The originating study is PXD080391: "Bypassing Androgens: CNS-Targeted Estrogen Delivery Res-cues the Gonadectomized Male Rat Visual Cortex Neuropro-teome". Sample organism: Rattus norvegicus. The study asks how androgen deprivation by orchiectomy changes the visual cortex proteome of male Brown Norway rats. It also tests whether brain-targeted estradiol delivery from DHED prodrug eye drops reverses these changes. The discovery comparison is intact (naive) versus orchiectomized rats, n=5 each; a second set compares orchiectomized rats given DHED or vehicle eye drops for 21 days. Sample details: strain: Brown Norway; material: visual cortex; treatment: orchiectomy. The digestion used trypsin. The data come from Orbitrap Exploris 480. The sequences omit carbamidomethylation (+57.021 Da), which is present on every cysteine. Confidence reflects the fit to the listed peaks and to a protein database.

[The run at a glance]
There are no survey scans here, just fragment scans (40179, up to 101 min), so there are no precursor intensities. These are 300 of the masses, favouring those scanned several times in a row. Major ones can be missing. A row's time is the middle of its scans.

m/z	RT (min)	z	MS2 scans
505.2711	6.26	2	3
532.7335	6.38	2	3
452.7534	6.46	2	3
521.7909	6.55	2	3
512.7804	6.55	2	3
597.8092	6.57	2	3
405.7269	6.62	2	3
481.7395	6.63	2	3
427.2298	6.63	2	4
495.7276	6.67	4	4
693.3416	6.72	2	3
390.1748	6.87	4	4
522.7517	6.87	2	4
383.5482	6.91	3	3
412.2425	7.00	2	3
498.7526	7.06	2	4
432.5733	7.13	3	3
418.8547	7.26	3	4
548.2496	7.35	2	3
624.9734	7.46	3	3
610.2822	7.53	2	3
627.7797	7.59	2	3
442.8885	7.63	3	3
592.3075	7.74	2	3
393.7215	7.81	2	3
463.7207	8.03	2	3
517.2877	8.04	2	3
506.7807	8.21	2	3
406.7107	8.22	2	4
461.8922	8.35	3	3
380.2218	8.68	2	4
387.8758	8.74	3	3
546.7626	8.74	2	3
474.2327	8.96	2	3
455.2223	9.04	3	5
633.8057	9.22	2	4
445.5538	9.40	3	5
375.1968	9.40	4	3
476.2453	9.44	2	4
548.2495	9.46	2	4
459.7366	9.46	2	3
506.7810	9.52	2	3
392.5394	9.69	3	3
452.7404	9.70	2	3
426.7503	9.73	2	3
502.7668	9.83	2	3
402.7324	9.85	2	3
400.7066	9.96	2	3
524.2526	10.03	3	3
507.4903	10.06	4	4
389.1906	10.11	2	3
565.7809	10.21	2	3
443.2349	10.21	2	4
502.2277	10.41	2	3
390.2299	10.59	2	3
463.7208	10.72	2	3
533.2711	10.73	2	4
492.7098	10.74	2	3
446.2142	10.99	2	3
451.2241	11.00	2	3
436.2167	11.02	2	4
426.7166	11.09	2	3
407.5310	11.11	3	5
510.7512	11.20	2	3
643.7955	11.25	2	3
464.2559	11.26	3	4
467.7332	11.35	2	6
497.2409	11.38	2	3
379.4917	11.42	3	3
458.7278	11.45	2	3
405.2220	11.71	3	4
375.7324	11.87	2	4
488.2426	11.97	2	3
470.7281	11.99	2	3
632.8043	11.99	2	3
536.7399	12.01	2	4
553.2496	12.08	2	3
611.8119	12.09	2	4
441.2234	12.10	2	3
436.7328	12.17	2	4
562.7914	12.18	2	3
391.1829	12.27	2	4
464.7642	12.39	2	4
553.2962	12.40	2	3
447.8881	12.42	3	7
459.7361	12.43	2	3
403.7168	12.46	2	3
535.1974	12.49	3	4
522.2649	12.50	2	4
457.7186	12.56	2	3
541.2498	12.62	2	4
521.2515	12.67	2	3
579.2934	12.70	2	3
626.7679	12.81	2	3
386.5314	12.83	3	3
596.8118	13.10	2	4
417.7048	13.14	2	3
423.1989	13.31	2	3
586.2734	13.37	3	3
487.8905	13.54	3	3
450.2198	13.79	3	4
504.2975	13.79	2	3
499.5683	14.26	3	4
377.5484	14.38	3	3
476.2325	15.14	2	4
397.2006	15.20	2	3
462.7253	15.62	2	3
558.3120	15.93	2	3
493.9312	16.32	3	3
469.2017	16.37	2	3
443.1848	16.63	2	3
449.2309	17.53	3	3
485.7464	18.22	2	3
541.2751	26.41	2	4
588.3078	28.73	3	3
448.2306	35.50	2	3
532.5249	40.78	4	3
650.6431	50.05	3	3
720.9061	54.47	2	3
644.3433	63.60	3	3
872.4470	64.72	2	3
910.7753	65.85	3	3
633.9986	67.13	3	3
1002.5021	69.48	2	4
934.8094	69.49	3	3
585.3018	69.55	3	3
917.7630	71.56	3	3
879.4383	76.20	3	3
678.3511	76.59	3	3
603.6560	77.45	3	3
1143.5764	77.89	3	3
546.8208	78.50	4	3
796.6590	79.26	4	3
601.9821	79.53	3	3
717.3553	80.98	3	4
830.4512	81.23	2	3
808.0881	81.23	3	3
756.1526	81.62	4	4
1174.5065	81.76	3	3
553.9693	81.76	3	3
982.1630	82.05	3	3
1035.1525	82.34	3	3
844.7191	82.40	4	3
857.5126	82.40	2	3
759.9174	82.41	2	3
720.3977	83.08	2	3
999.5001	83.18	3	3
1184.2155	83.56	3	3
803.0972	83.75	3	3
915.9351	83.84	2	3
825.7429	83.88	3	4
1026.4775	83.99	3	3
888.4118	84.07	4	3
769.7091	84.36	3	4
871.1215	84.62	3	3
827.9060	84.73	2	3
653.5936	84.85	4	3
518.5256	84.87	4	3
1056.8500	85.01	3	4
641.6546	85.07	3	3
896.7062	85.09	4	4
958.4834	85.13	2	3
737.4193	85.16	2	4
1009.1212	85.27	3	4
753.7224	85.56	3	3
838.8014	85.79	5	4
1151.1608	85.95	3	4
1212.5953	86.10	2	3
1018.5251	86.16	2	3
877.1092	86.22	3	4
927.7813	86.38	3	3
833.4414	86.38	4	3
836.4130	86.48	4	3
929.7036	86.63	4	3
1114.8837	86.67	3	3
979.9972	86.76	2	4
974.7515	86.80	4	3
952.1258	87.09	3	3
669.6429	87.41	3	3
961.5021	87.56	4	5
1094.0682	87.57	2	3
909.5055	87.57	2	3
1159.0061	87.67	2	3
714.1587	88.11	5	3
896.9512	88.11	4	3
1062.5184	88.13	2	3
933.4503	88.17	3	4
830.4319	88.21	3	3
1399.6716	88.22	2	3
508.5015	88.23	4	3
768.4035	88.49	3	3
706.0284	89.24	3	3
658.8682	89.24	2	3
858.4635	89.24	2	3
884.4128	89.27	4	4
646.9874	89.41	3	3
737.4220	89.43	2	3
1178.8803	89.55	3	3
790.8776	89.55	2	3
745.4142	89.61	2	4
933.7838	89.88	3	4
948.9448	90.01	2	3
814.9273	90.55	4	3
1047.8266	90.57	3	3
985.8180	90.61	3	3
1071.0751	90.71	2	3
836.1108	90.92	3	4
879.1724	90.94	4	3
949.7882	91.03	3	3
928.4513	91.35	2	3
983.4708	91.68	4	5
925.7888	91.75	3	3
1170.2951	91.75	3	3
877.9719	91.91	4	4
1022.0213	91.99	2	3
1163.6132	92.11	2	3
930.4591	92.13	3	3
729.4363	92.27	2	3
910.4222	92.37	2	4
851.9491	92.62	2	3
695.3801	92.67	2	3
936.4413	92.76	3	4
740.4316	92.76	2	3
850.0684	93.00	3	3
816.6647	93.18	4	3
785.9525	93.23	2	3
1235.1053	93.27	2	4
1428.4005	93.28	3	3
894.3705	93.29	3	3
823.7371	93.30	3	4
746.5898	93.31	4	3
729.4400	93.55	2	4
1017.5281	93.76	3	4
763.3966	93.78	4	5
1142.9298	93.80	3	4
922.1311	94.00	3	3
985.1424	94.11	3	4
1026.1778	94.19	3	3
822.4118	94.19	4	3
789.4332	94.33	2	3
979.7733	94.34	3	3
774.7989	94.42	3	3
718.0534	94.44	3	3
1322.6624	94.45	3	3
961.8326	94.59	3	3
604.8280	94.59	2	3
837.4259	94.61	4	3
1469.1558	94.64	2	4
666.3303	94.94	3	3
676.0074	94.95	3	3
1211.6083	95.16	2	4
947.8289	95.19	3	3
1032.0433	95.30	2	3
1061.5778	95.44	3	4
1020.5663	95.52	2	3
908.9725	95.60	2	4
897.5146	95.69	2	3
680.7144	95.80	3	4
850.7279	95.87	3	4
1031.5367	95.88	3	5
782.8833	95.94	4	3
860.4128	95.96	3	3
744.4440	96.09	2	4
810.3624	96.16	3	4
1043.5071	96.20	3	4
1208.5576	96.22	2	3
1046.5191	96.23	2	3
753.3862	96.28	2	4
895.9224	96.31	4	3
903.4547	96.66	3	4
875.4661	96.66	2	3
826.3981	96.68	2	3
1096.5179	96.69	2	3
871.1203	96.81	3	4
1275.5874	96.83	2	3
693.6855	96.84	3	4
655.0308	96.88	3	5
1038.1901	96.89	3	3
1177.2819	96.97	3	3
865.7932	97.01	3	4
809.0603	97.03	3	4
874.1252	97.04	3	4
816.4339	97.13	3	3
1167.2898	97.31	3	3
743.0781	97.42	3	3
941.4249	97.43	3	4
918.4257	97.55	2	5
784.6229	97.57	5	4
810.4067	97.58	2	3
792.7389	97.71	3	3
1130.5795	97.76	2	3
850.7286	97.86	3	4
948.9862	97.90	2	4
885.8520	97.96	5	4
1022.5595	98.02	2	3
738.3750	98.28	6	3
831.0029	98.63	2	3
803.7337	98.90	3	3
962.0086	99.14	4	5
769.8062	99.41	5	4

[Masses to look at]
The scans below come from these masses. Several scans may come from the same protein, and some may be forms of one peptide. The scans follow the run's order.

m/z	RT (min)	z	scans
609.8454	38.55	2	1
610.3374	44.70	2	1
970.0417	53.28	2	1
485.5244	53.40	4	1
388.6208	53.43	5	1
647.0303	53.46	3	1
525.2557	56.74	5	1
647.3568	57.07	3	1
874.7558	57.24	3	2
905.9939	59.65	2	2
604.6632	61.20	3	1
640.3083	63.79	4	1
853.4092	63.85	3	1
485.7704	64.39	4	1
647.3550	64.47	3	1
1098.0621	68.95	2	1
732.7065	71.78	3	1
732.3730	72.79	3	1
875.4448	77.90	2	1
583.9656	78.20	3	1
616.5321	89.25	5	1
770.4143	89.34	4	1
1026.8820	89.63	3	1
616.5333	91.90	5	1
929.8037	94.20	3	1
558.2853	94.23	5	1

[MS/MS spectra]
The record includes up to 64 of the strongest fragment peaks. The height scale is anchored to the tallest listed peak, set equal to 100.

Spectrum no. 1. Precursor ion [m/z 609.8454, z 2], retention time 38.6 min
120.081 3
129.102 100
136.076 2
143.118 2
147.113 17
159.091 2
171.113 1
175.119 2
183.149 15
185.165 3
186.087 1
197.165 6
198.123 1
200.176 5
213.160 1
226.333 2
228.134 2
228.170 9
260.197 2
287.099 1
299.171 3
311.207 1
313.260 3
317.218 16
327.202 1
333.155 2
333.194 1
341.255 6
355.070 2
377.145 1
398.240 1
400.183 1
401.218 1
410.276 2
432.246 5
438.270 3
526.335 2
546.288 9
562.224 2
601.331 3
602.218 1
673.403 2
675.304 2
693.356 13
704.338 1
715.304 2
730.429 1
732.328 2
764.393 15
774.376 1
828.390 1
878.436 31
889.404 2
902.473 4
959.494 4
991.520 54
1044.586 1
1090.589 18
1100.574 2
Assigned peaks:
- 147.113: y1
- 260.197: y2
- 317.218: y3
- 432.246: y4
- 546.288: y5
- 693.356: y6
- 764.393: y7
- 878.436: y8
- 991.520: y9
- 1090.589: y10
- 228.170: b2
- 341.255: b3
- 526.335: b5
- 673.403: b6
- 902.473: b8
- 959.494: b9
- 129.102: y1-H2O
- 438.270: b4-NH3
- 200.176: a2
- 313.260: a3
- 601.331: precursor-NH3^2
- 143.118: internal-GL-CO
- 171.113: internal-GL
- 185.165: internal-VI-CO
- 186.087: internal-NA
- 213.160: internal-VI
- 228.134: internal-IN
- 287.099: internal-NDG
- 299.171: internal-INA
- 327.202: internal-VIN
- 333.155: internal-NAF
- 377.145: internal-FND
- 398.240: internal-VINA
- 400.183: internal-NDGL
- 120.081: F immonium
Best candidate: KVINAFNDGLK (prob. 99%)
Protein: Hemoglobin subunit beta-1 (Hbb, P02091) (or a close relative)

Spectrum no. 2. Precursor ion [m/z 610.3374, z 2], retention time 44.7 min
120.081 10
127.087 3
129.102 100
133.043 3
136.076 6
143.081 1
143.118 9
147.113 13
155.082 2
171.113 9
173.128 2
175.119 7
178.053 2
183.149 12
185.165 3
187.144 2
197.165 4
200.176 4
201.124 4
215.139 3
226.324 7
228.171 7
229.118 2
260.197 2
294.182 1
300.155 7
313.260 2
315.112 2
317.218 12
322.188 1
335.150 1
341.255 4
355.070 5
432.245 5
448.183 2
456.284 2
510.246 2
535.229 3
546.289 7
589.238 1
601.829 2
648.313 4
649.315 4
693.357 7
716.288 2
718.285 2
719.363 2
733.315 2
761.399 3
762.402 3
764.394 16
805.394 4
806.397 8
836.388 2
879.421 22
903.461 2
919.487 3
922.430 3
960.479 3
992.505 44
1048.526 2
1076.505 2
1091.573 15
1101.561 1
Assigned peaks:
- 147.113: y1
- 260.197: y2
- 317.218: y3
- 432.245: y4
- 879.421: y8
- 992.505: y9
- 1091.573: y10
- 546.289: y10^2
- 228.171: b2
- 341.255: b3
- 903.461: b8
- 960.479: b9
- 129.102: y1-H2O
- 200.176: a2
- 313.260: a3
- 601.829: precursor-NH3^2
- 448.183: internal-NAFD
- 120.081: F immonium
Best candidate: KVINAFDDGLK (prob. 99%)
Protein: Hemoglobin subunit beta-1 (Hbb, P02091) (or a close relative)

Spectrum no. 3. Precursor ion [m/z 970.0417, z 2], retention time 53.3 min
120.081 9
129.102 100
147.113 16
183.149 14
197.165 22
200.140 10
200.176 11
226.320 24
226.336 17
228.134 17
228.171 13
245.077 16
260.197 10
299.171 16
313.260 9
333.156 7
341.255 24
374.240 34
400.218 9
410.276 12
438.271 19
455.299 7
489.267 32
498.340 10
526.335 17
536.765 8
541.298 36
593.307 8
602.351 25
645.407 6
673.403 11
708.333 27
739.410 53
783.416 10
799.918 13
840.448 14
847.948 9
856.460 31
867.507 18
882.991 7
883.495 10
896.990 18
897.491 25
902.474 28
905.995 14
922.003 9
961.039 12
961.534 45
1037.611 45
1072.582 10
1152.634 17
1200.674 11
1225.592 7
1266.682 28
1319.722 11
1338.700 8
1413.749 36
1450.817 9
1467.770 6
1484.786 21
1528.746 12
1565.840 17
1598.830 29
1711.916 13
Compared with scan 1, the neutral mass is about 720.39 Da heavier. Shared peaks include scan 1's b2, b3, b5, b6, b8, y1 and y2. Moved by the same mass: that scan's y3 to 1037.611 (y9 here), y4 to 1152.634 (y10 here), y5 to 1266.682 (y11 here), y6 to 1413.749 (y12 here), y7 to 1484.786 (y13 here).
Assigned peaks:
- 147.113: y1
- 260.197: y2
- 374.240: y3
- 489.267: y4
- 602.351: y5
- 739.410: y6
- 867.507: y7
- 1037.611: y9
- 1152.634: y10
- 1266.682: y11
- 1413.749: y12
- 1484.786: y13
- 1598.830: y14
- 799.918: y14^2
- 1711.916: y15
- 856.460: y15^2
- 905.995: y16^2
- 228.171: b2
- 341.255: b3
- 455.299: b4
- 526.335: b5
- 673.403: b6
- 902.474: b8
- 1072.582: b10
- 1200.674: b11
- 1450.817: b13
- 1565.840: b14
- 840.448: b15^2
- 896.990: b16^2
- 129.102: y1-H2O
- 1467.770: y13-NH3
- 847.948: y15-NH3^2
- 438.271: b4-NH3
- 1319.722: b12-H2O
- 200.176: a2
- 313.260: a3
- 498.340: a5
- 645.407: a6
- 961.039: precursor-H2O^2
- 961.534: precursor-NH3^2
- 200.140: internal-IN-CO
- 228.134: internal-IN
- 299.171: internal-INA
- 333.156: internal-NAF
- 120.081: F immonium
- 897.491: b16^2 13C
Best candidate: KVINAFNDGLKHLDNLK (prob. 99%)
Protein: Hemoglobin subunit beta-1 (Hbb, P02091) (or a close relative)

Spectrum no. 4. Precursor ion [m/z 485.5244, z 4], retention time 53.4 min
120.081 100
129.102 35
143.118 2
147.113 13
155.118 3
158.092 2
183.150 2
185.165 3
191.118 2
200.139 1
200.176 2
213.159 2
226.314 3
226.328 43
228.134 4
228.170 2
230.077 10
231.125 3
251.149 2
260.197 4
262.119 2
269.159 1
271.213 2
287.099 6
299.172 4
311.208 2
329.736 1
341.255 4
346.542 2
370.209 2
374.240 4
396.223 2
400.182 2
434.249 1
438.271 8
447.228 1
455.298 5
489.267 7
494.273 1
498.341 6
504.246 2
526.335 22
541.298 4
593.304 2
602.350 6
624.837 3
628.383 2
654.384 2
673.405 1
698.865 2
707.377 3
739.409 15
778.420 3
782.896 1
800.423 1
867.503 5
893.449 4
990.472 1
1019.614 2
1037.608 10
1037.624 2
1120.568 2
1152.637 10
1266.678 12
Same neutral mass as scan 3, at another charge and at about the same time. Shared peaks include scan 3's y3, y4, y5, y6, y7, y9, y10 and y11.
Assigned peaks:
- 147.113: y1
- 260.197: y2
- 374.240: y3
- 489.267: y4
- 602.350: y5
- 739.409: y6
- 370.209: y6^2
- 867.503: y7
- 1037.608: y9
- 346.542: y9^3
- 1152.637: y10
- 1266.678: y11
- 707.377: y12^2
- 228.170: b2
- 341.255: b3
- 455.298: b4
- 526.335: b5
- 673.405: b6
- 129.102: y1-H2O
- 624.837: y11-H2O^2
- 698.865: y12-NH3^2
- 438.271: b4-NH3
- 200.176: a2
- 498.341: a5
- 185.165: internal-VI-CO
- 200.139: internal-IN-CO
- 213.159: internal-VI
- 228.134: internal-IN
- 230.077: internal-ND
- 251.149: internal-HL
- 262.119: internal-FN
- 287.099: internal-NDG
- 299.172: internal-INA
- 400.182: internal-NDGL
- 494.273: internal-KHLD
- 120.081: F immonium
Best candidate: KVINAFNDGLKHLDNLK (prob. 99%)
Protein: Hemoglobin subunit beta-1 (Hbb, P02091) (or a close relative)

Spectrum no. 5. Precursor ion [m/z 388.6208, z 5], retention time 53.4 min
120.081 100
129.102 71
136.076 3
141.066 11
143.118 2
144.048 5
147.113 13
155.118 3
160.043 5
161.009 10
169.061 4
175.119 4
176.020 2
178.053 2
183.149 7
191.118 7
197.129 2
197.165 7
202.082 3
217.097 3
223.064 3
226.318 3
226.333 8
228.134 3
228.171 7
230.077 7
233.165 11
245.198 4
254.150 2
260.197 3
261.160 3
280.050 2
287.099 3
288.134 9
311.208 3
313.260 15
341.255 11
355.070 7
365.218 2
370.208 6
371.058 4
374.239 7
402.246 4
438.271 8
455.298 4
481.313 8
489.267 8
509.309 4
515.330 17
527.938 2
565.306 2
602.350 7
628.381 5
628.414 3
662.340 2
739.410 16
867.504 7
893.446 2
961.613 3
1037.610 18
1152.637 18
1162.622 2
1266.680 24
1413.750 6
Same neutral mass as scan 4, in a different charge state and at about the same time. The peaks in common include that scan's y4, y5, y6, y6^2, y7, y9, y10 and y11.
Assigned peaks:
- 147.113: y1
- 260.197: y2
- 374.239: y3
- 489.267: y4
- 602.350: y5
- 739.410: y6
- 370.208: y6^2
- 867.504: y7
- 1037.610: y9
- 1152.637: y10
- 1266.680: y11
- 1413.750: y12
- 228.171: b2
- 341.255: b3
- 455.298: b4
- 129.102: y1-H2O
- 438.271: b4-NH3
- 509.309: b5-NH3
- 313.260: a3
- 202.082: internal-ND-CO
- 228.134: internal-IN
- 230.077: internal-ND
- 287.099: internal-NDG
- 120.081: F immonium
Best candidate: KVINAFNDGLKHLDNLK (prob. 99%)
Protein: Hemoglobin subunit beta-1 (Hbb, P02091) (or a close relative)

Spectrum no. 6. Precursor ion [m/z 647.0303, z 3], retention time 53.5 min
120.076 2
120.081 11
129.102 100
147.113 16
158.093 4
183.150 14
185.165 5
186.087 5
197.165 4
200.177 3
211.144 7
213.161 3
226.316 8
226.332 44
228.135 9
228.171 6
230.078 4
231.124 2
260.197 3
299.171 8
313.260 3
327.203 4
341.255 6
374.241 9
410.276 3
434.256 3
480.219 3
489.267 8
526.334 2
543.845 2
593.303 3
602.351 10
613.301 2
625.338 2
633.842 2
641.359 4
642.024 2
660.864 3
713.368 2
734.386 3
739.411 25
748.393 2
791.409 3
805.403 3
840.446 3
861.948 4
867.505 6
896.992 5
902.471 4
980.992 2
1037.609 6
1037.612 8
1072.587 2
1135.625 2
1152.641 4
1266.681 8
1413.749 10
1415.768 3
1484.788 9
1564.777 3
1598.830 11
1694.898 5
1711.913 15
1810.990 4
The same neutral mass as scan 3, in a different charge state and at about the same time. The peaks in common include that scan's y7, y9, y10, y11, y12, y13, y14 and y15.
Assigned peaks:
- 147.113: y1
- 260.197: y2
- 374.241: y3
- 489.267: y4
- 602.351: y5
- 739.411: y6
- 867.505: y7
- 434.256: y7^2
- 1037.609: y9
- 1152.641: y10
- 1266.681: y11
- 633.842: y11^2
- 1413.749: y12
- 1484.788: y13
- 1598.830: y14
- 1711.913: y15
- 1810.990: y16
- 228.171: b2
- 341.255: b3
- 526.334: b5
- 902.471: b8
- 1072.587: b10
- 840.446: b15^2
- 896.992: b16^2
- 129.102: y1-H2O
- 734.386: y13-NH3^2
- 791.409: y14-NH3^2
- 1694.898: y15-NH3
- 211.144: b2-NH3
- 660.864: b12-NH3^2
- 200.177: a2
- 313.260: a3
- 641.359: precursor-NH3^3
- 158.093: internal-NA-CO
- 185.165: internal-VI-CO
- 186.087: internal-NA
- 213.161: internal-VI
- 228.135: internal-IN
- 230.078: internal-ND
- 299.171: internal-INA
- 327.203: internal-VIN
- 480.219: internal-HLDN
- 120.081: F immonium
Best candidate: KVINAFNDGLKHLDNLK (prob. 99%)
Protein: Hemoglobin subunit beta-1 (Hbb, P02091) (or a close relative)

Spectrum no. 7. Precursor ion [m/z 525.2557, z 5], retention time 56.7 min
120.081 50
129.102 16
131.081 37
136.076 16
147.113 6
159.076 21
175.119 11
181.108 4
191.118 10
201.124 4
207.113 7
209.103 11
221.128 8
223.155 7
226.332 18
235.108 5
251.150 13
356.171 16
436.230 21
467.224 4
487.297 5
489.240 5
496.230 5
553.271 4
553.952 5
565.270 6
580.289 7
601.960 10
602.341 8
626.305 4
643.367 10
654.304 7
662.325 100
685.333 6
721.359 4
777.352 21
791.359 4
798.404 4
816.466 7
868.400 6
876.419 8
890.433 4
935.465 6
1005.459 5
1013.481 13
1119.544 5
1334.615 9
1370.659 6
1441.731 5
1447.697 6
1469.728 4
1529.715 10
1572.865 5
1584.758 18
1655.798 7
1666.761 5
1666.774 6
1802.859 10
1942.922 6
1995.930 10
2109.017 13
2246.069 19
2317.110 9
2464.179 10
Assigned peaks:
- 175.119: y1
- 436.230: y3
- 565.270: y4
- 662.325: y5
- 777.352: y6
- 876.419: y7
- 1013.481: y8
- 1529.715: y12
- 1666.774: y13
- 890.433: y14^2
- 1995.930: y16
- 2109.017: y17
- 2246.069: y18
- 2317.110: y19
- 2464.179: y20
- 159.076: b2
- 496.230: b5-H2O
- 1942.922: b17-H2O
- 131.081: a2
- 181.108: internal-AH-CO
- 201.124: internal-LS
- 209.103: internal-AH
- 223.155: internal-HL-CO
- 251.150: internal-HL
- 356.171: internal-FAH
- 467.224: internal-HLSE
- 120.081: F immonium
Best candidate: GTFAHLSELHCDKLHVDPENFR (prob. 99%)
Protein: Hemoglobin subunit beta-1 (Hbb, P02091) (or a close relative)

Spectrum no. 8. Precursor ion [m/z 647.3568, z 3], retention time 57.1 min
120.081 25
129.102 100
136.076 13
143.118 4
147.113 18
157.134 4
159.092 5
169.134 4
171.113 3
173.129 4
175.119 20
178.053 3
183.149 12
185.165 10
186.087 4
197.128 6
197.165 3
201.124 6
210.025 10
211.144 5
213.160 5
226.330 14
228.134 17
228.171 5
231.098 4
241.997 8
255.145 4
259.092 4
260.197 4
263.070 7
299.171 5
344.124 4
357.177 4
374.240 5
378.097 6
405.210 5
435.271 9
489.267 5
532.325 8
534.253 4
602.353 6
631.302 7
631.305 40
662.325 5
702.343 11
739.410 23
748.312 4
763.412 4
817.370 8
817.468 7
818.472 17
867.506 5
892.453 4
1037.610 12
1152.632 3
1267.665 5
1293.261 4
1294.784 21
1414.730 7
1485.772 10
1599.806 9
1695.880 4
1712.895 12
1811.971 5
Compared with scan 2, the neutral mass is about 720.39 Da heavier. Shared peaks include that scan's b2, y1 and y2. Shifted by that mass: scan 2's y3 to 1037.610 (y9 here), y4 to 1152.632 (y10 here), y8 to 1599.806 (y14 here), y9 to 1712.895 (y15 here), y10 to 1811.971 (y16 here).
Assigned peaks:
- 147.113: y1
- 260.197: y2
- 374.240: y3
- 489.267: y4
- 602.353: y5
- 739.410: y6
- 867.506: y7
- 1037.610: y9
- 1152.632: y10
- 1267.665: y11
- 1414.730: y12
- 1485.772: y13
- 1599.806: y14
- 1712.895: y15
- 1811.971: y16
- 228.171: b2
- 129.102: y1-H2O
- 1695.880: y15-NH3
- 211.144: b2-NH3
- 299.171: internal-INA
- 120.081: F immonium
Best candidate: KVINAFDDGLKHLDNLK (prob. 99%)
Protein: Hemoglobin subunit beta-1 (Hbb, P02091) (or a close relative)

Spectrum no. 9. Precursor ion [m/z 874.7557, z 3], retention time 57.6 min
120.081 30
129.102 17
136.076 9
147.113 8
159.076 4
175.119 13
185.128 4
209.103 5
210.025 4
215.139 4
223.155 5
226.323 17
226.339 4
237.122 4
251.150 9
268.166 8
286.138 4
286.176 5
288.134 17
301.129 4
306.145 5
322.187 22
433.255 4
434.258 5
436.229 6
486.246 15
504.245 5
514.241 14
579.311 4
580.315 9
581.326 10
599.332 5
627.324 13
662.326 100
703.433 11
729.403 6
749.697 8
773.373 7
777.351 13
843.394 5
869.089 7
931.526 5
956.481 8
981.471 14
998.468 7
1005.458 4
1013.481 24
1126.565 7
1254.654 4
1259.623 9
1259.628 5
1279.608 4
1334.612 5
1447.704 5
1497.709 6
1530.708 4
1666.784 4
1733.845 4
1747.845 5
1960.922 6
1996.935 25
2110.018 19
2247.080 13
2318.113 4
Same neutral mass as scan 7, at another charge. The peaks in common include that scan's b2, y1, y3, y5, y6, y8 and y13.
Assigned peaks:
- 175.119: y1
- 322.187: y2
- 436.229: y3
- 662.326: y5
- 777.351: y6
- 1013.481: y8
- 1126.565: y9
- 1254.654: y10
- 1666.784: y13
- 998.468: y16^2
- 159.076: b2
- 306.145: b3
- 514.241: b5
- 627.324: b6
- 843.394: b8
- 956.481: b9
- 1960.922: b17
- 288.134: b3-H2O
- 486.246: a5
- 599.332: a6
- 209.103: internal-AH
- 223.155: internal-HL-CO
- 251.150: internal-HL
- 120.081: F immonium
Best candidate: GTFAHLSELHCDKLHVDPENFR (prob. 99%)
Protein: Hemoglobin subunit beta-1 (Hbb, P02091) (or a close relative)

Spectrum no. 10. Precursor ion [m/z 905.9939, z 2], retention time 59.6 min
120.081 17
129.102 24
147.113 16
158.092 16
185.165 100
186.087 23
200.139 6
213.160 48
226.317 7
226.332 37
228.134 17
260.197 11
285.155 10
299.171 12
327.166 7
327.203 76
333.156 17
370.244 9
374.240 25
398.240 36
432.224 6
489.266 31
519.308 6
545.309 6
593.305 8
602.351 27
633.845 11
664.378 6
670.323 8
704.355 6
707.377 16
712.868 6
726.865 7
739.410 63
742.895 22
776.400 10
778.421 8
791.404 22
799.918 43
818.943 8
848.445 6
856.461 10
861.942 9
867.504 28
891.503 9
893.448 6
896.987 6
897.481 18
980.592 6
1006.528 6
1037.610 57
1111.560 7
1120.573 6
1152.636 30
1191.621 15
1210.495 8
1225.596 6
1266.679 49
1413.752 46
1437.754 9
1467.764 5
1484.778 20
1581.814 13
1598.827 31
Relative to scan 5, this peptide measures about 128.09 Da lighter. The peaks in common include that scan's y4, y5, y6, y7, y9, y10, y11 and y12. Shifted by that mass: that scan's b3 to 213.160 (b2 here), b4 to 327.203 (b3 here).
Assigned peaks:
- 147.113: y1
- 260.197: y2
- 374.240: y3
- 489.266: y4
- 602.351: y5
- 739.410: y6
- 867.504: y7
- 980.592: y8
- 1037.610: y9
- 519.308: y9^2
- 1152.636: y10
- 1266.679: y11
- 633.845: y11^2
- 1413.752: y12
- 707.377: y12^2
- 1484.778: y13
- 742.895: y13^2
- 1598.827: y14
- 799.918: y14^2
- 856.461: y15^2
- 213.160: b2
- 327.203: b3
- 398.240: b4
- 545.309: b5
- 1437.754: b13
- 776.400: b14^2
- 129.102: y1-H2O
- 1467.764: y13-NH3
- 1581.814: y14-NH3
- 791.404: y14-NH3^2
- 1191.621: b11-H2O
- 185.165: a2
- 370.244: a4
- 896.987: precursor-H2O^2
- 897.481: precursor-NH3^2
- 158.092: internal-NA-CO
- 186.087: internal-NA
- 200.139: internal-IN-CO
- 228.134: internal-IN
- 299.171: internal-INA
- 333.156: internal-NAF
- 120.081: F immonium
Best candidate: VINAFNDGLKHLDNLK (prob. 99%)
Protein: Hemoglobin subunit beta-1 (Hbb, P02091) (or a close relative)

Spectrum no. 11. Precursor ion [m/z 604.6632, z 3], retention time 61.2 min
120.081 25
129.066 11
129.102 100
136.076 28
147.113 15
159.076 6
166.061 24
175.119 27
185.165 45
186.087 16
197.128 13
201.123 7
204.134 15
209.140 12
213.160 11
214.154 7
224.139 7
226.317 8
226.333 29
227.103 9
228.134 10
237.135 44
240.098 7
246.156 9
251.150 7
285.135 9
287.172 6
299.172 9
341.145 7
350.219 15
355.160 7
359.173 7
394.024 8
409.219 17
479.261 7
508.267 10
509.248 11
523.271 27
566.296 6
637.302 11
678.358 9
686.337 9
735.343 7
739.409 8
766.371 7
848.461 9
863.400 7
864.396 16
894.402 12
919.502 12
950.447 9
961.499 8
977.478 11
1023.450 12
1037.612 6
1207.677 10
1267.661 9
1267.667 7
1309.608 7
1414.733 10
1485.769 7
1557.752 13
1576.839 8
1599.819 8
Relative to scan 8, the neutral mass is about 128.08 Da lighter. Recurring here: scan 8's y1, y6, y9, y11, y12, y13 and y14.
Assigned peaks:
- 147.113: y1
- 739.409: y6
- 1037.612: y9
- 1267.667: y11
- 1414.733: y12
- 1485.769: y13
- 1599.819: y14
- 213.160: b2
- 129.102: y1-H2O
- 185.165: a2
- 120.081: F immonium
Best candidate: VINAFDDGLKHLDNLK (prob. 90%)
Protein: Hemoglobin subunit beta-1 (Hbb, P02091) (or a close relative)

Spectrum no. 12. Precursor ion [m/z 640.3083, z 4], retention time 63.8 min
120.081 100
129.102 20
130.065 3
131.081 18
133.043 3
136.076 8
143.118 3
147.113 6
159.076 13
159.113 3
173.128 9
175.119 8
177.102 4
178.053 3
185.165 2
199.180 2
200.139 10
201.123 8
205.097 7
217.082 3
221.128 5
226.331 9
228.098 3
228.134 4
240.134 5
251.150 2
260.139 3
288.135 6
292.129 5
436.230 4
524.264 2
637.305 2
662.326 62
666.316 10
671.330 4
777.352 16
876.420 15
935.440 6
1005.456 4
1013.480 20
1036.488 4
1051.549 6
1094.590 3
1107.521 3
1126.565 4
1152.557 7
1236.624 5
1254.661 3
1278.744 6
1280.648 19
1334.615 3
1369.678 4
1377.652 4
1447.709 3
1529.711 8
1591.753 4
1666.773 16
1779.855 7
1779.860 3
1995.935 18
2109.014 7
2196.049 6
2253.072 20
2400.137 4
Assigned peaks:
- 175.119: y1
- 436.230: y3
- 662.326: y5
- 777.352: y6
- 876.420: y7
- 1013.480: y8
- 1126.565: y9
- 1254.661: y10
- 1369.678: y11
- 1529.711: y12
- 1666.773: y13
- 1779.860: y14
- 1995.935: y16
- 2109.014: y17
- 2196.049: y18
- 2253.072: y19
- 2400.137: y20
- 159.076: b2
- 288.135: b3-H2O
- 131.081: a2
- 173.128: internal-SL-CO
- 177.102: internal-FG-CO
- 201.123: internal-SL
- 205.097: internal-FG
- 217.082: internal-SE
- 251.150: internal-LH
- 292.129: internal-FGS
- 120.081: F immonium
- 133.043: C(cam) immonium
Best candidate: GTFGSLSELHCDKLHVDPENFR (prob. 99%)
Protein: a variant or close relative of Hemoglobin subunit beta-1 (Hbb, P02091)

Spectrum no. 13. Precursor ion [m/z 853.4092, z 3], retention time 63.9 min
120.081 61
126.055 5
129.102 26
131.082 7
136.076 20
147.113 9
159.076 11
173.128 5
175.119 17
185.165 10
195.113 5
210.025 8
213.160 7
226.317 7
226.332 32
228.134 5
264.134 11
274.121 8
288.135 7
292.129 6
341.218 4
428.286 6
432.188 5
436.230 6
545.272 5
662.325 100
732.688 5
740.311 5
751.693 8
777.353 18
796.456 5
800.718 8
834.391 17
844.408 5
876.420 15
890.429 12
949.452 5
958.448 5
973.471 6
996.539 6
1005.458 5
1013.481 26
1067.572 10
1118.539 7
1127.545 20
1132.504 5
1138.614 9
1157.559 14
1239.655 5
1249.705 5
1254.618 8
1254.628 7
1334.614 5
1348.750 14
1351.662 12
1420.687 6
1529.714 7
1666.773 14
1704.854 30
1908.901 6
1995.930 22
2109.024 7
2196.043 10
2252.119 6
Same neutral mass as scan 12, in a different charge state and at about the same time. Shared peaks include scan 12's y6, y7, y8, y12, y13, y16, y17 and y18.
Assigned peaks:
- 175.119: y1
- 436.230: y3
- 662.325: y5
- 777.353: y6
- 876.420: y7
- 1013.481: y8
- 1529.714: y12
- 1666.773: y13
- 890.429: y14^2
- 1908.901: y15
- 1995.930: y16
- 2109.024: y17
- 2196.043: y18
- 751.693: y19^3
- 800.718: y20^3
- 159.076: b2
- 1351.662: y11-H2O
- 288.135: b3-H2O
- 432.188: b5-H2O
- 545.272: b6-H2O
- 131.082: a2
- 292.129: internal-FGS
- 120.081: F immonium
Best candidate: GTFGSLSELHCDKLHVDPENFR (prob. 99%)
Protein: a variant or close relative of Hemoglobin subunit beta-1 (Hbb, P02091)

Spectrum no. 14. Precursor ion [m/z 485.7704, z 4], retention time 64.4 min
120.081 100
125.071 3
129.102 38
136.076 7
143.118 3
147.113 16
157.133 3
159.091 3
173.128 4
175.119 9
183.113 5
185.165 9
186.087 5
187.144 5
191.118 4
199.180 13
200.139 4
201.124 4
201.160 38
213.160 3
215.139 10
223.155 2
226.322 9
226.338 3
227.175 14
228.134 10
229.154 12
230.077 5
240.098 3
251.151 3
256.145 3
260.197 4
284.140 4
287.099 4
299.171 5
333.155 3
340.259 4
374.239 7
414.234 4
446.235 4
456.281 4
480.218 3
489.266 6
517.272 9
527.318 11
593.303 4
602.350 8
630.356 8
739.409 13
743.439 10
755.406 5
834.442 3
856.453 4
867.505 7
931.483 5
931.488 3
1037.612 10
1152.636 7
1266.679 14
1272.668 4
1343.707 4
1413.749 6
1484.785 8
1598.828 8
The same neutral mass as scan 8, at another charge, but 7 min later. Shared peaks include that scan's y2, y3, y4, y5, y6, y7, y9 and y10.
Assigned peaks:
- 147.113: y1
- 260.197: y2
- 374.239: y3
- 489.266: y4
- 602.350: y5
- 739.409: y6
- 867.505: y7
- 1037.612: y9
- 1152.636: y10
- 129.102: y1-H2O
- 299.171: internal-INA
- 333.155: internal-NAF
- 414.234: internal-DGLK
- 480.218: internal-HLDN
- 120.081: F immonium
Best candidate: KVINAFDDGLKHLDNLK (prob. 98%)
Protein: Hemoglobin subunit beta-1 (Hbb, P02091) (or a close relative)

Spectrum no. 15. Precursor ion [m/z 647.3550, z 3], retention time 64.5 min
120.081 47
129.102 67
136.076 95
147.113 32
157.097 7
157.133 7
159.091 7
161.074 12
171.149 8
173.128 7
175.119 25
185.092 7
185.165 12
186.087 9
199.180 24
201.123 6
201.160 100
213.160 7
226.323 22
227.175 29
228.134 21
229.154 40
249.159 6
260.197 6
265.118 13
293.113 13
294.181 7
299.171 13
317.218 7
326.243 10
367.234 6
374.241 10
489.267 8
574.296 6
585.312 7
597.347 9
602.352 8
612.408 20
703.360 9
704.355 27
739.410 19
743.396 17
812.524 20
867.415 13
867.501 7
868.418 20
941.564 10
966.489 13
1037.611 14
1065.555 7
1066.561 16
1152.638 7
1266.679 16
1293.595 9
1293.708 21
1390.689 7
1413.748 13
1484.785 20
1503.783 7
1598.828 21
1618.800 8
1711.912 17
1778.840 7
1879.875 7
The same precursor as scan 8, but 7 min later. Shared peaks include that scan's y2, y3, y4, y5, y6, y7, y9 and y10.
Assigned peaks:
- 147.113: y1
- 260.197: y2
- 374.241: y3
- 489.267: y4
- 602.352: y5
- 739.410: y6
- 867.501: y7
- 1037.611: y9
- 1152.638: y10
- 743.396: y13^2
- 129.102: y1-H2O
- 120.081: F immonium
Best candidate: KVINAFDDGLKHLDNLK (prob. 99%)
Protein: Hemoglobin subunit beta-1 (Hbb, P02091) (or a close relative)

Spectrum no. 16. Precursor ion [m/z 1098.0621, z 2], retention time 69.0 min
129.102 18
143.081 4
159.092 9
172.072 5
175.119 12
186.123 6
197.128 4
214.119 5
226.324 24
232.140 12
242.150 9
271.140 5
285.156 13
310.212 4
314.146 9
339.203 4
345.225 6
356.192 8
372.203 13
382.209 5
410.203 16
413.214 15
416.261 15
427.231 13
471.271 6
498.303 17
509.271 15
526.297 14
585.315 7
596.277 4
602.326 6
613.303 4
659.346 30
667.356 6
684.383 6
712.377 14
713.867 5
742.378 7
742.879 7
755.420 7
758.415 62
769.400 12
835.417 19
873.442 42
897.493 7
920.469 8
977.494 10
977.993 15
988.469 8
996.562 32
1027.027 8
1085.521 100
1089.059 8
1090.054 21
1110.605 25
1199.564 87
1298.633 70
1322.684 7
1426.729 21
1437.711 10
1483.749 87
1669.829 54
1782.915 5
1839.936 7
Assigned peaks:
- 175.119: y1
- 232.140: y2
- 345.225: y3
- 416.261: y4
- 602.326: y6
- 659.346: y7
- 758.415: y8
- 873.442: y9
- 988.469: y10
- 1085.521: y11
- 1199.564: y12
- 1298.633: y13
- 1426.729: y14
- 713.867: y14^2
- 1483.749: y15
- 742.378: y15^2
- 1669.829: y16
- 835.417: y16^2
- 1782.915: y17
- 1839.936: y18
- 920.469: y18^2
- 977.494: y19^2
- 1027.027: y20^2
- 143.081: b2
- 242.150: b3
- 356.192: b4
- 413.214: b5
- 526.297: b6
- 712.377: b7
- 769.400: b8
- 897.493: b9
- 996.562: b10
- 1110.605: b11
- 1322.684: b13
- 1437.711: b14
- 509.271: b6-NH3
- 498.303: a6
- 684.383: a7
- 1089.059: precursor-H2O^2
- 172.072: internal-NG
- 186.123: internal-GK
- 214.119: internal-VN
- 271.140: internal-VNG
- 285.156: internal-AVN
- 372.203: internal-WGK
- 471.271: internal-WGKV
- 159.092: W immonium
- 742.879: y15^2 13C
- 977.993: y19^2 13C
Best candidate: AAVNGLWGKVNPDDVGGEALGR (prob. 99%)
Protein: Hemoglobin subunit beta-1 (Hbb, P02091) (or a close relative)

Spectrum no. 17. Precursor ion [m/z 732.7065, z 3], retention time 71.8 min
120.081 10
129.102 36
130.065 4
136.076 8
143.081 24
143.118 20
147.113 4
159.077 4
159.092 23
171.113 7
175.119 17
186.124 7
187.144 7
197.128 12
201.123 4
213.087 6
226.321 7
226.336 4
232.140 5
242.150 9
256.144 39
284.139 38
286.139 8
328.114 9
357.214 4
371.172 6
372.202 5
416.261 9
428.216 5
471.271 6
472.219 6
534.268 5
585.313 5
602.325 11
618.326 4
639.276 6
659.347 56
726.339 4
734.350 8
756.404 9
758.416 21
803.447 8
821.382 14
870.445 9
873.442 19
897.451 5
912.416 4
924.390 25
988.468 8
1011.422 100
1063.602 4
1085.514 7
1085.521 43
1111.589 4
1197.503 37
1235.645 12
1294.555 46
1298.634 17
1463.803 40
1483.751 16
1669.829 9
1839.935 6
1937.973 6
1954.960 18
Against scan 16, this peptide measures about 0.99 Da heavier. Recurring here: scan 16's y8, y9, y10, y11, y13, y15, y16 and y18. Shifted by that mass: that scan's b11 to 1111.589.
Assigned peaks:
- 175.119: y1
- 232.140: y2
- 416.261: y4
- 602.325: y6
- 659.347: y7
- 758.416: y8
- 873.442: y9
- 988.468: y10
- 1085.521: y11
- 1298.634: y13
- 1483.751: y15
- 1669.829: y16
- 1839.935: y18
- 1954.960: y19
- 143.081: b2
- 242.150: b3
- 1111.589: b11
- 428.216: y9-H2O^2
- 286.139: internal-AVN(deam)
- 328.114: internal-PDD
- 372.202: internal-WGK
- 471.271: internal-WGKV
- 472.219: internal-N(deam)GLW
- 159.092: W immonium
Best candidate: AAVN(deam)GLWGKVNPDDVGGEALGR (prob. 98%)
Protein: Hemoglobin subunit beta-1 (Hbb, P02091) (or a close relative)

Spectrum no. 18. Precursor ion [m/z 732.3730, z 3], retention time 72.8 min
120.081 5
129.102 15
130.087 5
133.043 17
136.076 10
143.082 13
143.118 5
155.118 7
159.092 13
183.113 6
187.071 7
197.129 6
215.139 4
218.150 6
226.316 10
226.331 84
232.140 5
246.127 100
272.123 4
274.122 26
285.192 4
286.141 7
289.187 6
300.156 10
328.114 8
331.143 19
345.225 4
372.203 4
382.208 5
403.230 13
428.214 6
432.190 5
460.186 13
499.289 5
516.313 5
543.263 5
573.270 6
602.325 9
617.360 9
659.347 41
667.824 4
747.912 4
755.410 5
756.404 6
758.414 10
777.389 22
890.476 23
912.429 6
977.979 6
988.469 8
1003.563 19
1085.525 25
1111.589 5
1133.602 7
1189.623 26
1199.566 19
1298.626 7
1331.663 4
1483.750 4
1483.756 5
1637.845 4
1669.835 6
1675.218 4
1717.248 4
Same neutral mass as scan 16, at another charge, but 4 min later. The peaks in common include that scan's y7, y8, y10, y11, y12, y13, y15 and y16.
Assigned peaks:
- 232.140: y2
- 345.225: y3
- 602.325: y6
- 659.347: y7
- 758.414: y8
- 988.469: y10
- 1085.525: y11
- 543.263: y11^2
- 1199.566: y12
- 1298.626: y13
- 1483.750: y15
- 1669.835: y16
- 143.082: b2
- 272.123: internal-DVG
- 285.192: internal-GKV
- 328.114: internal-PDD
- 372.203: internal-WGK
- 159.092: W immonium
Best candidate: AAVNGLWGKVNPDDVGGEALGR (prob. 90%)
Protein: Hemoglobin subunit beta-1 (Hbb, P02091) (or a close relative)

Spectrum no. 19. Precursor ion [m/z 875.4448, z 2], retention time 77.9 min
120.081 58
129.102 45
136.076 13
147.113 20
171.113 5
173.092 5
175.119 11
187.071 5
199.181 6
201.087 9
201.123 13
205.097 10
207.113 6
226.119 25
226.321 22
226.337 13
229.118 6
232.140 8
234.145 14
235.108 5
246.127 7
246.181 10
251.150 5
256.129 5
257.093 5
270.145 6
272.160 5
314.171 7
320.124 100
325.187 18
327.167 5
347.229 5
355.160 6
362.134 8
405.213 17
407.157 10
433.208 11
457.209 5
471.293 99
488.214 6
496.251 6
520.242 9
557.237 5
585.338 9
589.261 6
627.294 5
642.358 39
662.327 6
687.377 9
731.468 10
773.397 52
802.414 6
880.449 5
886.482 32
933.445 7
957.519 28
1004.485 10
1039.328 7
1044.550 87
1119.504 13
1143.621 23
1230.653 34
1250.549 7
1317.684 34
Assigned peaks:
- 147.113: y1
- 246.181: y2
- 471.293: y4
- 585.338: y5
- 642.358: y6
- 773.397: y7
- 886.482: y8
- 957.519: y9
- 1044.550: y10
- 1143.621: y11
- 1230.653: y12
- 1317.684: y13
- 205.097: b2
- 320.124: b3
- 433.208: b4
- 520.242: b5
- 129.102: y1-H2O
- 589.261: b6-H2O
- 405.213: a4
- 201.123: internal-LS
- 226.119: internal-PQ
- 229.118: internal-DL
- 272.160: internal-SAI
- 325.187: internal-PQV
- 120.081: F immonium
Best candidate: FGDLSSVSAIMGNPQVK (prob. 99%)
Protein: a variant or close relative of Hemoglobin subunit beta-1 (Hbb, P02091)
Probable co-eluting peptide: DAEDAMDAMDGAVLDGR [z=2] - y1 175.119, b2 187.071, y2 232.140, y7 687.377, y9 933.445, y10 1004.485, y11 1119.504, y12 1250.549

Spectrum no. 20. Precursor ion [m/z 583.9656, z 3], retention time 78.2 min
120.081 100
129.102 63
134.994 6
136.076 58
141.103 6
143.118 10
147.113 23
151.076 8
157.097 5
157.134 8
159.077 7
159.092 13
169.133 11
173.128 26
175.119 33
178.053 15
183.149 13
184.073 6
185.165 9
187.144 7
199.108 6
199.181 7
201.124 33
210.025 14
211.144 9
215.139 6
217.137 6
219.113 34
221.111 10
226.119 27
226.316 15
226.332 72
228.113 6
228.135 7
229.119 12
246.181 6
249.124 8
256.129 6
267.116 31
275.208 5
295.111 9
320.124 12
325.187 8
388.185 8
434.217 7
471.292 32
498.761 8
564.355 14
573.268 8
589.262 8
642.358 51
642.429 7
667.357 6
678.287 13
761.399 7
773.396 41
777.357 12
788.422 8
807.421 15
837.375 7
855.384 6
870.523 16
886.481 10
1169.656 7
The same neutral mass as scan 19, at another charge and at about the same time. The peaks in common include that scan's b3, y1, y2, y4, y6, y7 and y8.
Assigned peaks:
- 147.113: y1
- 246.181: y2
- 471.292: y4
- 642.358: y6
- 773.396: y7
- 886.481: y8
- 320.124: b3
- 129.102: y1-H2O
- 589.262: b6-H2O
- 325.187: internal-PQV
- 120.081: F immonium
Best candidate: FGDLSSVSAIMGNPQVK (prob. 90%)
Protein: a variant or close relative of Hemoglobin subunit beta-1 (Hbb, P02091)

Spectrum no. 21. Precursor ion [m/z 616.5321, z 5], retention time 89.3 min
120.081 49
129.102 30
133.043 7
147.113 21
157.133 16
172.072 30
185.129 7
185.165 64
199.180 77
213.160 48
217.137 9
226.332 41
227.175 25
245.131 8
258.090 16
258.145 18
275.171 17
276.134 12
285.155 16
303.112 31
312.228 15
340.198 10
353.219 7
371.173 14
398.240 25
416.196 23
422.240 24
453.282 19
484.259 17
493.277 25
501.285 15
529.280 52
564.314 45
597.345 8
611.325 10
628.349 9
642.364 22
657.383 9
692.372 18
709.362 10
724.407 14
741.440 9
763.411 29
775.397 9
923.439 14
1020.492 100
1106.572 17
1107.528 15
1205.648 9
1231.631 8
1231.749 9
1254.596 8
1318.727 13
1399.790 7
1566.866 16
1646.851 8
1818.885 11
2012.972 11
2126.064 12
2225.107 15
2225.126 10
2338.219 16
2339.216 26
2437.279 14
Assigned peaks:
- 147.113: y1
- 275.171: y2
- 422.240: y3
- 493.277: y4
- 564.314: y5
- 692.372: y6
- 763.411: y7
- 923.439: y8
- 1020.492: y9
- 1107.528: y10
- 1254.596: y11
- 1818.885: y16
- 2012.972: y18
- 2126.064: y19
- 709.362: y19^3
- 2225.126: y20
- 2338.219: y21
- 2437.279: y22
- 227.175: b2
- 398.240: b4
- 529.280: b5
- 642.364: b6
- 741.440: b7
- 129.102: y1-H2O
- 258.145: y2-NH3
- 724.407: b7-NH3
- 199.180: a2
- 501.285: a5
- 172.072: internal-GN
- 185.165: internal-IV-CO
- 213.160: internal-IV
- 217.137: internal-MI-CO
- 245.131: internal-MI
- 258.090: internal-PC
- 276.134: internal-FQ
- 285.155: internal-LGN
- 303.112: internal-GNM
- 312.228: internal-VIV
- 416.196: internal-LGNM
- 120.081: F immonium
- 133.043: C(cam) immonium
- 2339.216: y21 13C
Best candidate: LLGNMIVIVLGHHLGKEFSPCAQAAFQK (prob. 99%)
Protein: a variant or close relative of Hemoglobin subunit beta-1 (Hbb, P02091)

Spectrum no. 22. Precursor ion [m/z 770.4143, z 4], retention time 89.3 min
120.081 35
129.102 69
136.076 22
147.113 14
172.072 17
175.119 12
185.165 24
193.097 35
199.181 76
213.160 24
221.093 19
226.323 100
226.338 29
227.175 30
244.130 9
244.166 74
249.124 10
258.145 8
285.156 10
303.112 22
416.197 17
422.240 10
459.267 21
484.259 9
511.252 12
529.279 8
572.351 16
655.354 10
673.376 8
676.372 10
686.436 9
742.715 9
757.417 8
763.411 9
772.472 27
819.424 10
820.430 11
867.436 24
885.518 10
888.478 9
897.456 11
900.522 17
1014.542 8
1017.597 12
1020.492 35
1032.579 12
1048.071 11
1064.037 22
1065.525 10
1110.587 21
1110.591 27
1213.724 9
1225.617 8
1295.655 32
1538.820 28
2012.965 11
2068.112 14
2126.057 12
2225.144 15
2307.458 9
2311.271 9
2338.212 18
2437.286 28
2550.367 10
Same neutral mass as scan 21, at another charge and at about the same time. Recurring here: scan 21's y3, y7, y9, y18, y19, y20, y21 and y22.
Assigned peaks:
- 147.113: y1
- 422.240: y3
- 763.411: y7
- 1020.492: y9
- 2012.965: y18
- 2126.057: y19
- 2225.144: y20
- 2338.212: y21
- 2437.286: y22
- 2550.367: y23
- 227.175: b2
- 529.279: b5
- 129.102: y1-H2O
- 258.145: y2-NH3
- 199.181: a2
- 285.156: internal-LGN
- 303.112: internal-GNM
- 416.197: internal-LGNM
- 120.081: F immonium
Best candidate: LLGNMIVIVLGHHLGKEFSPCAQAAFQK (prob. 90%)
Protein: a variant or close relative of Hemoglobin subunit beta-1 (Hbb, P02091)

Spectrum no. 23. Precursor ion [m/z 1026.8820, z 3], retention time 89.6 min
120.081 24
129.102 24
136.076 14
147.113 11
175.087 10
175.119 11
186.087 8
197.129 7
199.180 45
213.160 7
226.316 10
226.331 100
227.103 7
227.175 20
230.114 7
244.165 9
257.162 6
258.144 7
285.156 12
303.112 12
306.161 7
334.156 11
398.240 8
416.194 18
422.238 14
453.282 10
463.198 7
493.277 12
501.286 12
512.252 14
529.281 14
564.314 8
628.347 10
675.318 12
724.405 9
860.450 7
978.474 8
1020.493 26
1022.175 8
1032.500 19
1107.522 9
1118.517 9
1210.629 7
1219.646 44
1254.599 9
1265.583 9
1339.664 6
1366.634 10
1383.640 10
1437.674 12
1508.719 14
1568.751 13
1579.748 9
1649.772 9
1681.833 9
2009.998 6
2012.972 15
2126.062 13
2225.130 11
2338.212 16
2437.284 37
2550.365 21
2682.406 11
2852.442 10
Same neutral mass as scan 21, at another charge and at about the same time. The peaks in common include that scan's y9, y10, y11, y18, y19, y20, y21 and y22.
Assigned peaks:
- 147.113: y1
- 422.238: y3
- 493.277: y4
- 564.314: y5
- 1020.493: y9
- 1107.522: y10
- 1254.599: y11
- 1383.640: y12
- 1568.751: y14
- 1681.833: y15
- 978.474: y17^2
- 2012.972: y18
- 2126.062: y19
- 2225.130: y20
- 2338.212: y21
- 2437.284: y22
- 2550.365: y23
- 227.175: b2
- 398.240: b4
- 529.281: b5
- 129.102: y1-H2O
- 257.162: y2-H2O
- 258.144: y2-NH3
- 1210.629: y22-NH3^2
- 512.252: b5-NH3
- 724.405: b7-NH3
- 199.180: a2
- 501.286: a5
- 213.160: internal-IV
- 285.156: internal-LGN
- 303.112: internal-GNM
- 416.194: internal-LGNM
- 120.081: F immonium
Best candidate: LLGNMIVIVLGHHLGKEFSPCAQAAFQK (prob. 99%)
Protein: a variant or close relative of Hemoglobin subunit beta-1 (Hbb, P02091)
Probable co-eluting peptide: QTTAAAAATFSEQVGGGSGGAGR [z=2] - y1 175.119, b2 230.114, y9 675.318, y13 1118.517, y14 1265.583, y15 1366.634, y16 1437.674, y17 1508.719, y18 1579.748

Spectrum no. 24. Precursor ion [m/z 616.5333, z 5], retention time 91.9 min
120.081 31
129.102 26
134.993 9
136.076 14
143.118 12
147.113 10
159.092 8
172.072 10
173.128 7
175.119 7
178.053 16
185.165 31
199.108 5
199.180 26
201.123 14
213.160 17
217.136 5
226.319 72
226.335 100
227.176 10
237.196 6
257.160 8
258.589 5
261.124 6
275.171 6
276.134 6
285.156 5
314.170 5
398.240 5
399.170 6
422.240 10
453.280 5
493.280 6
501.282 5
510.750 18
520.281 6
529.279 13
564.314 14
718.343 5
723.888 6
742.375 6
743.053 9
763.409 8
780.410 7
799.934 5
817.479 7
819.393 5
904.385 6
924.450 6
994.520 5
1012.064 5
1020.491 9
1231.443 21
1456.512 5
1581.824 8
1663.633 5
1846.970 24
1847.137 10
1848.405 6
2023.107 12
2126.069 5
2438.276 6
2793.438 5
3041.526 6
The same neutral mass as scan 22, at another charge, but 3 min later. The peaks in common include that scan's b2, b5, y1, y3, y7, y9 and y19.
Assigned peaks:
- 147.113: y1
- 275.171: y2
- 422.240: y3
- 493.280: y4
- 564.314: y5
- 763.409: y7
- 1020.491: y9
- 510.750: y9^2
- 2126.069: y19
- 742.375: y20^3
- 227.176: b2
- 398.240: b4
- 529.279: b5
- 129.102: y1-H2O
- 257.160: y2-H2O
- 199.180: a2
- 501.282: a5
- 285.156: internal-LGN
- 120.081: F immonium
Best candidate: LLGNMIVIVLGHHLGKEFSPCAQAAFQK (prob. 90%)
Protein: a variant or close relative of Hemoglobin subunit beta-1 (Hbb, P02091)

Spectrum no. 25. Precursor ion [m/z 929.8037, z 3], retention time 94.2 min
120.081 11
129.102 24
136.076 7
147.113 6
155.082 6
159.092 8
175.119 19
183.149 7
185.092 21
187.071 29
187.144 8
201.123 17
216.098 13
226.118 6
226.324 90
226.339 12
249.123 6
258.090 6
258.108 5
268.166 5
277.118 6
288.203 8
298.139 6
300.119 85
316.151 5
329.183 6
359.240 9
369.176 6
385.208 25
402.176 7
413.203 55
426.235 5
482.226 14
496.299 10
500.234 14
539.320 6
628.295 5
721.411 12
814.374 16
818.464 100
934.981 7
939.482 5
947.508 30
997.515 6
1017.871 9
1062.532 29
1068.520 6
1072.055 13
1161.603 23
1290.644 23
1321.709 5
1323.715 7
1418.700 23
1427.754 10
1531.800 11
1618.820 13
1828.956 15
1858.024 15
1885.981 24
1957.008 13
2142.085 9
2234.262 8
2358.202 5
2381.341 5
Assigned peaks:
- 997.515: y9
- 1323.715: y13
- 277.118: b2
- 249.123: a2
- 120.081: F immonium
- 136.076: Y immonium
Best candidate: EFSPCAQAAFQKVVAGVASALAHKYH (prob. 60%); else none of these (prob. 40%)
Protein: a variant or close relative of Hemoglobin subunit beta-1 (Hbb, P02091), if the peptide is right

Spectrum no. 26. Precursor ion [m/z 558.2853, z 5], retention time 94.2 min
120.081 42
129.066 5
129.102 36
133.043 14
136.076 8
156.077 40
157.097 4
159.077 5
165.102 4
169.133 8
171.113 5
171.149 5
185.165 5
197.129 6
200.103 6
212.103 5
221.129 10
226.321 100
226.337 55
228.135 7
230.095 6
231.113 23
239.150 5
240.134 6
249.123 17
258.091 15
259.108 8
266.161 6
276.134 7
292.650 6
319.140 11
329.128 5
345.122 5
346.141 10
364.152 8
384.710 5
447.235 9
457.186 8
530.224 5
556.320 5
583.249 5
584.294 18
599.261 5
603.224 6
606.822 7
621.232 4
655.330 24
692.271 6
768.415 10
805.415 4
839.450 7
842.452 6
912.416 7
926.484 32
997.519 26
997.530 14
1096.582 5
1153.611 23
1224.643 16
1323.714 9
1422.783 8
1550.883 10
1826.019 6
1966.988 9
Assigned peaks:
- 156.077: y1
- 319.140: y2
- 447.235: y3
- 584.294: y4
- 292.650: y4^2
- 655.330: y5
- 768.415: y6
- 384.710: y6^2
- 839.450: y7
- 926.484: y8
- 997.519: y9
- 1096.582: y10
- 1153.611: y11
- 1224.643: y12
- 1323.714: y13
- 1422.783: y14
- 1550.883: y15
- 1826.019: y17
- 364.152: b3
- 621.232: b5
- 692.271: b6
- 259.108: b2-H2O
- 346.141: b3-H2O
- 603.224: b5-H2O
- 249.123: a2
- 129.066: internal-AG
- 129.102: internal-GV-CO
- 157.097: internal-GV
- 159.077: internal-AS
- 171.113: internal-VA
- 200.103: internal-AQ
- 228.135: internal-VAG
- 230.095: internal-PC-CO
- 258.091: internal-PC
- 266.161: internal-HK
- 276.134: internal-FQ
- 329.128: internal-PCA
- 345.122: internal-SPC
- 457.186: internal-PCAQ
- 599.261: internal-PCAQAA
- 120.081: F immonium
- 133.043: C(cam) immonium
- 136.076: Y immonium
Best candidate: EFSPCAQAAFQKVVAGVASALAHKYH (prob. 99%)
Protein: a variant or close relative of Hemoglobin subunit beta-1 (Hbb, P02091)

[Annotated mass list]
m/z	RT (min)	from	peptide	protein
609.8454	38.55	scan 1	KVINAFNDGLK	Hbb (or a close relative)
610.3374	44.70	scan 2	KVINAFDDGLK	Hbb (or a close relative)
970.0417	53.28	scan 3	KVINAFNDGLKHLDNLK	Hbb (or a close relative)
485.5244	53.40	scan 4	KVINAFNDGLKHLDNLK	Hbb (or a close relative)
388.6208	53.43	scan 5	KVINAFNDGLKHLDNLK	Hbb (or a close relative)
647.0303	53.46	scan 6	KVINAFNDGLKHLDNLK	Hbb (or a close relative)
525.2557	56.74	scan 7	GTFAHLSELHCDKLHVDPENFR	Hbb (or a close relative)
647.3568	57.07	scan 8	KVINAFDDGLKHLDNLK	Hbb (or a close relative)
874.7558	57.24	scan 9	GTFAHLSELHCDKLHVDPENFR	Hbb (or a close relative)
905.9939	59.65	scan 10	VINAFNDGLKHLDNLK	Hbb (or a close relative)
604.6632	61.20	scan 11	VINAFDDGLKHLDNLK	Hbb (or a close relative)
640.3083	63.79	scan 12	GTFGSLSELHCDKLHVDPENFR	a variant or close relative of Hbb
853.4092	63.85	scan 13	GTFGSLSELHCDKLHVDPENFR	a variant or close relative of Hbb
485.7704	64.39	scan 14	KVINAFDDGLKHLDNLK	Hbb (or a close relative)
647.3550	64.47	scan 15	KVINAFDDGLKHLDNLK	Hbb (or a close relative)
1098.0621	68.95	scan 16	AAVNGLWGKVNPDDVGGEALGR	Hbb (or a close relative)
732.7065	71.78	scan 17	AAVN(deam)GLWGKVNPDDVGGEALGR	Hbb (or a close relative)
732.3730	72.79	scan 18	AAVNGLWGKVNPDDVGGEALGR	Hbb (or a close relative)
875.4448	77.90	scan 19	FGDLSSVSAIMGNPQVK	a variant or close relative of Hbb
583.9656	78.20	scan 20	FGDLSSVSAIMGNPQVK	a variant or close relative of Hbb
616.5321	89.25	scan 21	LLGNMIVIVLGHHLGKEFSPCAQAAFQK	a variant or close relative of Hbb
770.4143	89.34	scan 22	LLGNMIVIVLGHHLGKEFSPCAQAAFQK	a variant or close relative of Hbb
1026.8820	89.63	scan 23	LLGNMIVIVLGHHLGKEFSPCAQAAFQK	a variant or close relative of Hbb
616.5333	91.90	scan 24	LLGNMIVIVLGHHLGKEFSPCAQAAFQK	a variant or close relative of Hbb
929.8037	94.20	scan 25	EFSPCAQAAFQKVVAGVASALAHKYH (uncertain)	a variant or close relative of Hbb, if the peptide is right
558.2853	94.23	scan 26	EFSPCAQAAFQKVVAGVASALAHKYH	a variant or close relative of Hbb

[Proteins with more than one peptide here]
- Scans 1, 2, 3, 4, 5, 6, 7, 8, 9, 10, 11, 12, 13, 14, 15, 16, 17, 18, 19, 20, 21, 22, 23, 24 and 26: 12 peptides of Hemoglobin subunit beta-1 (Hbb, P02091) or of its close relatives. Scan 25 may belong here too.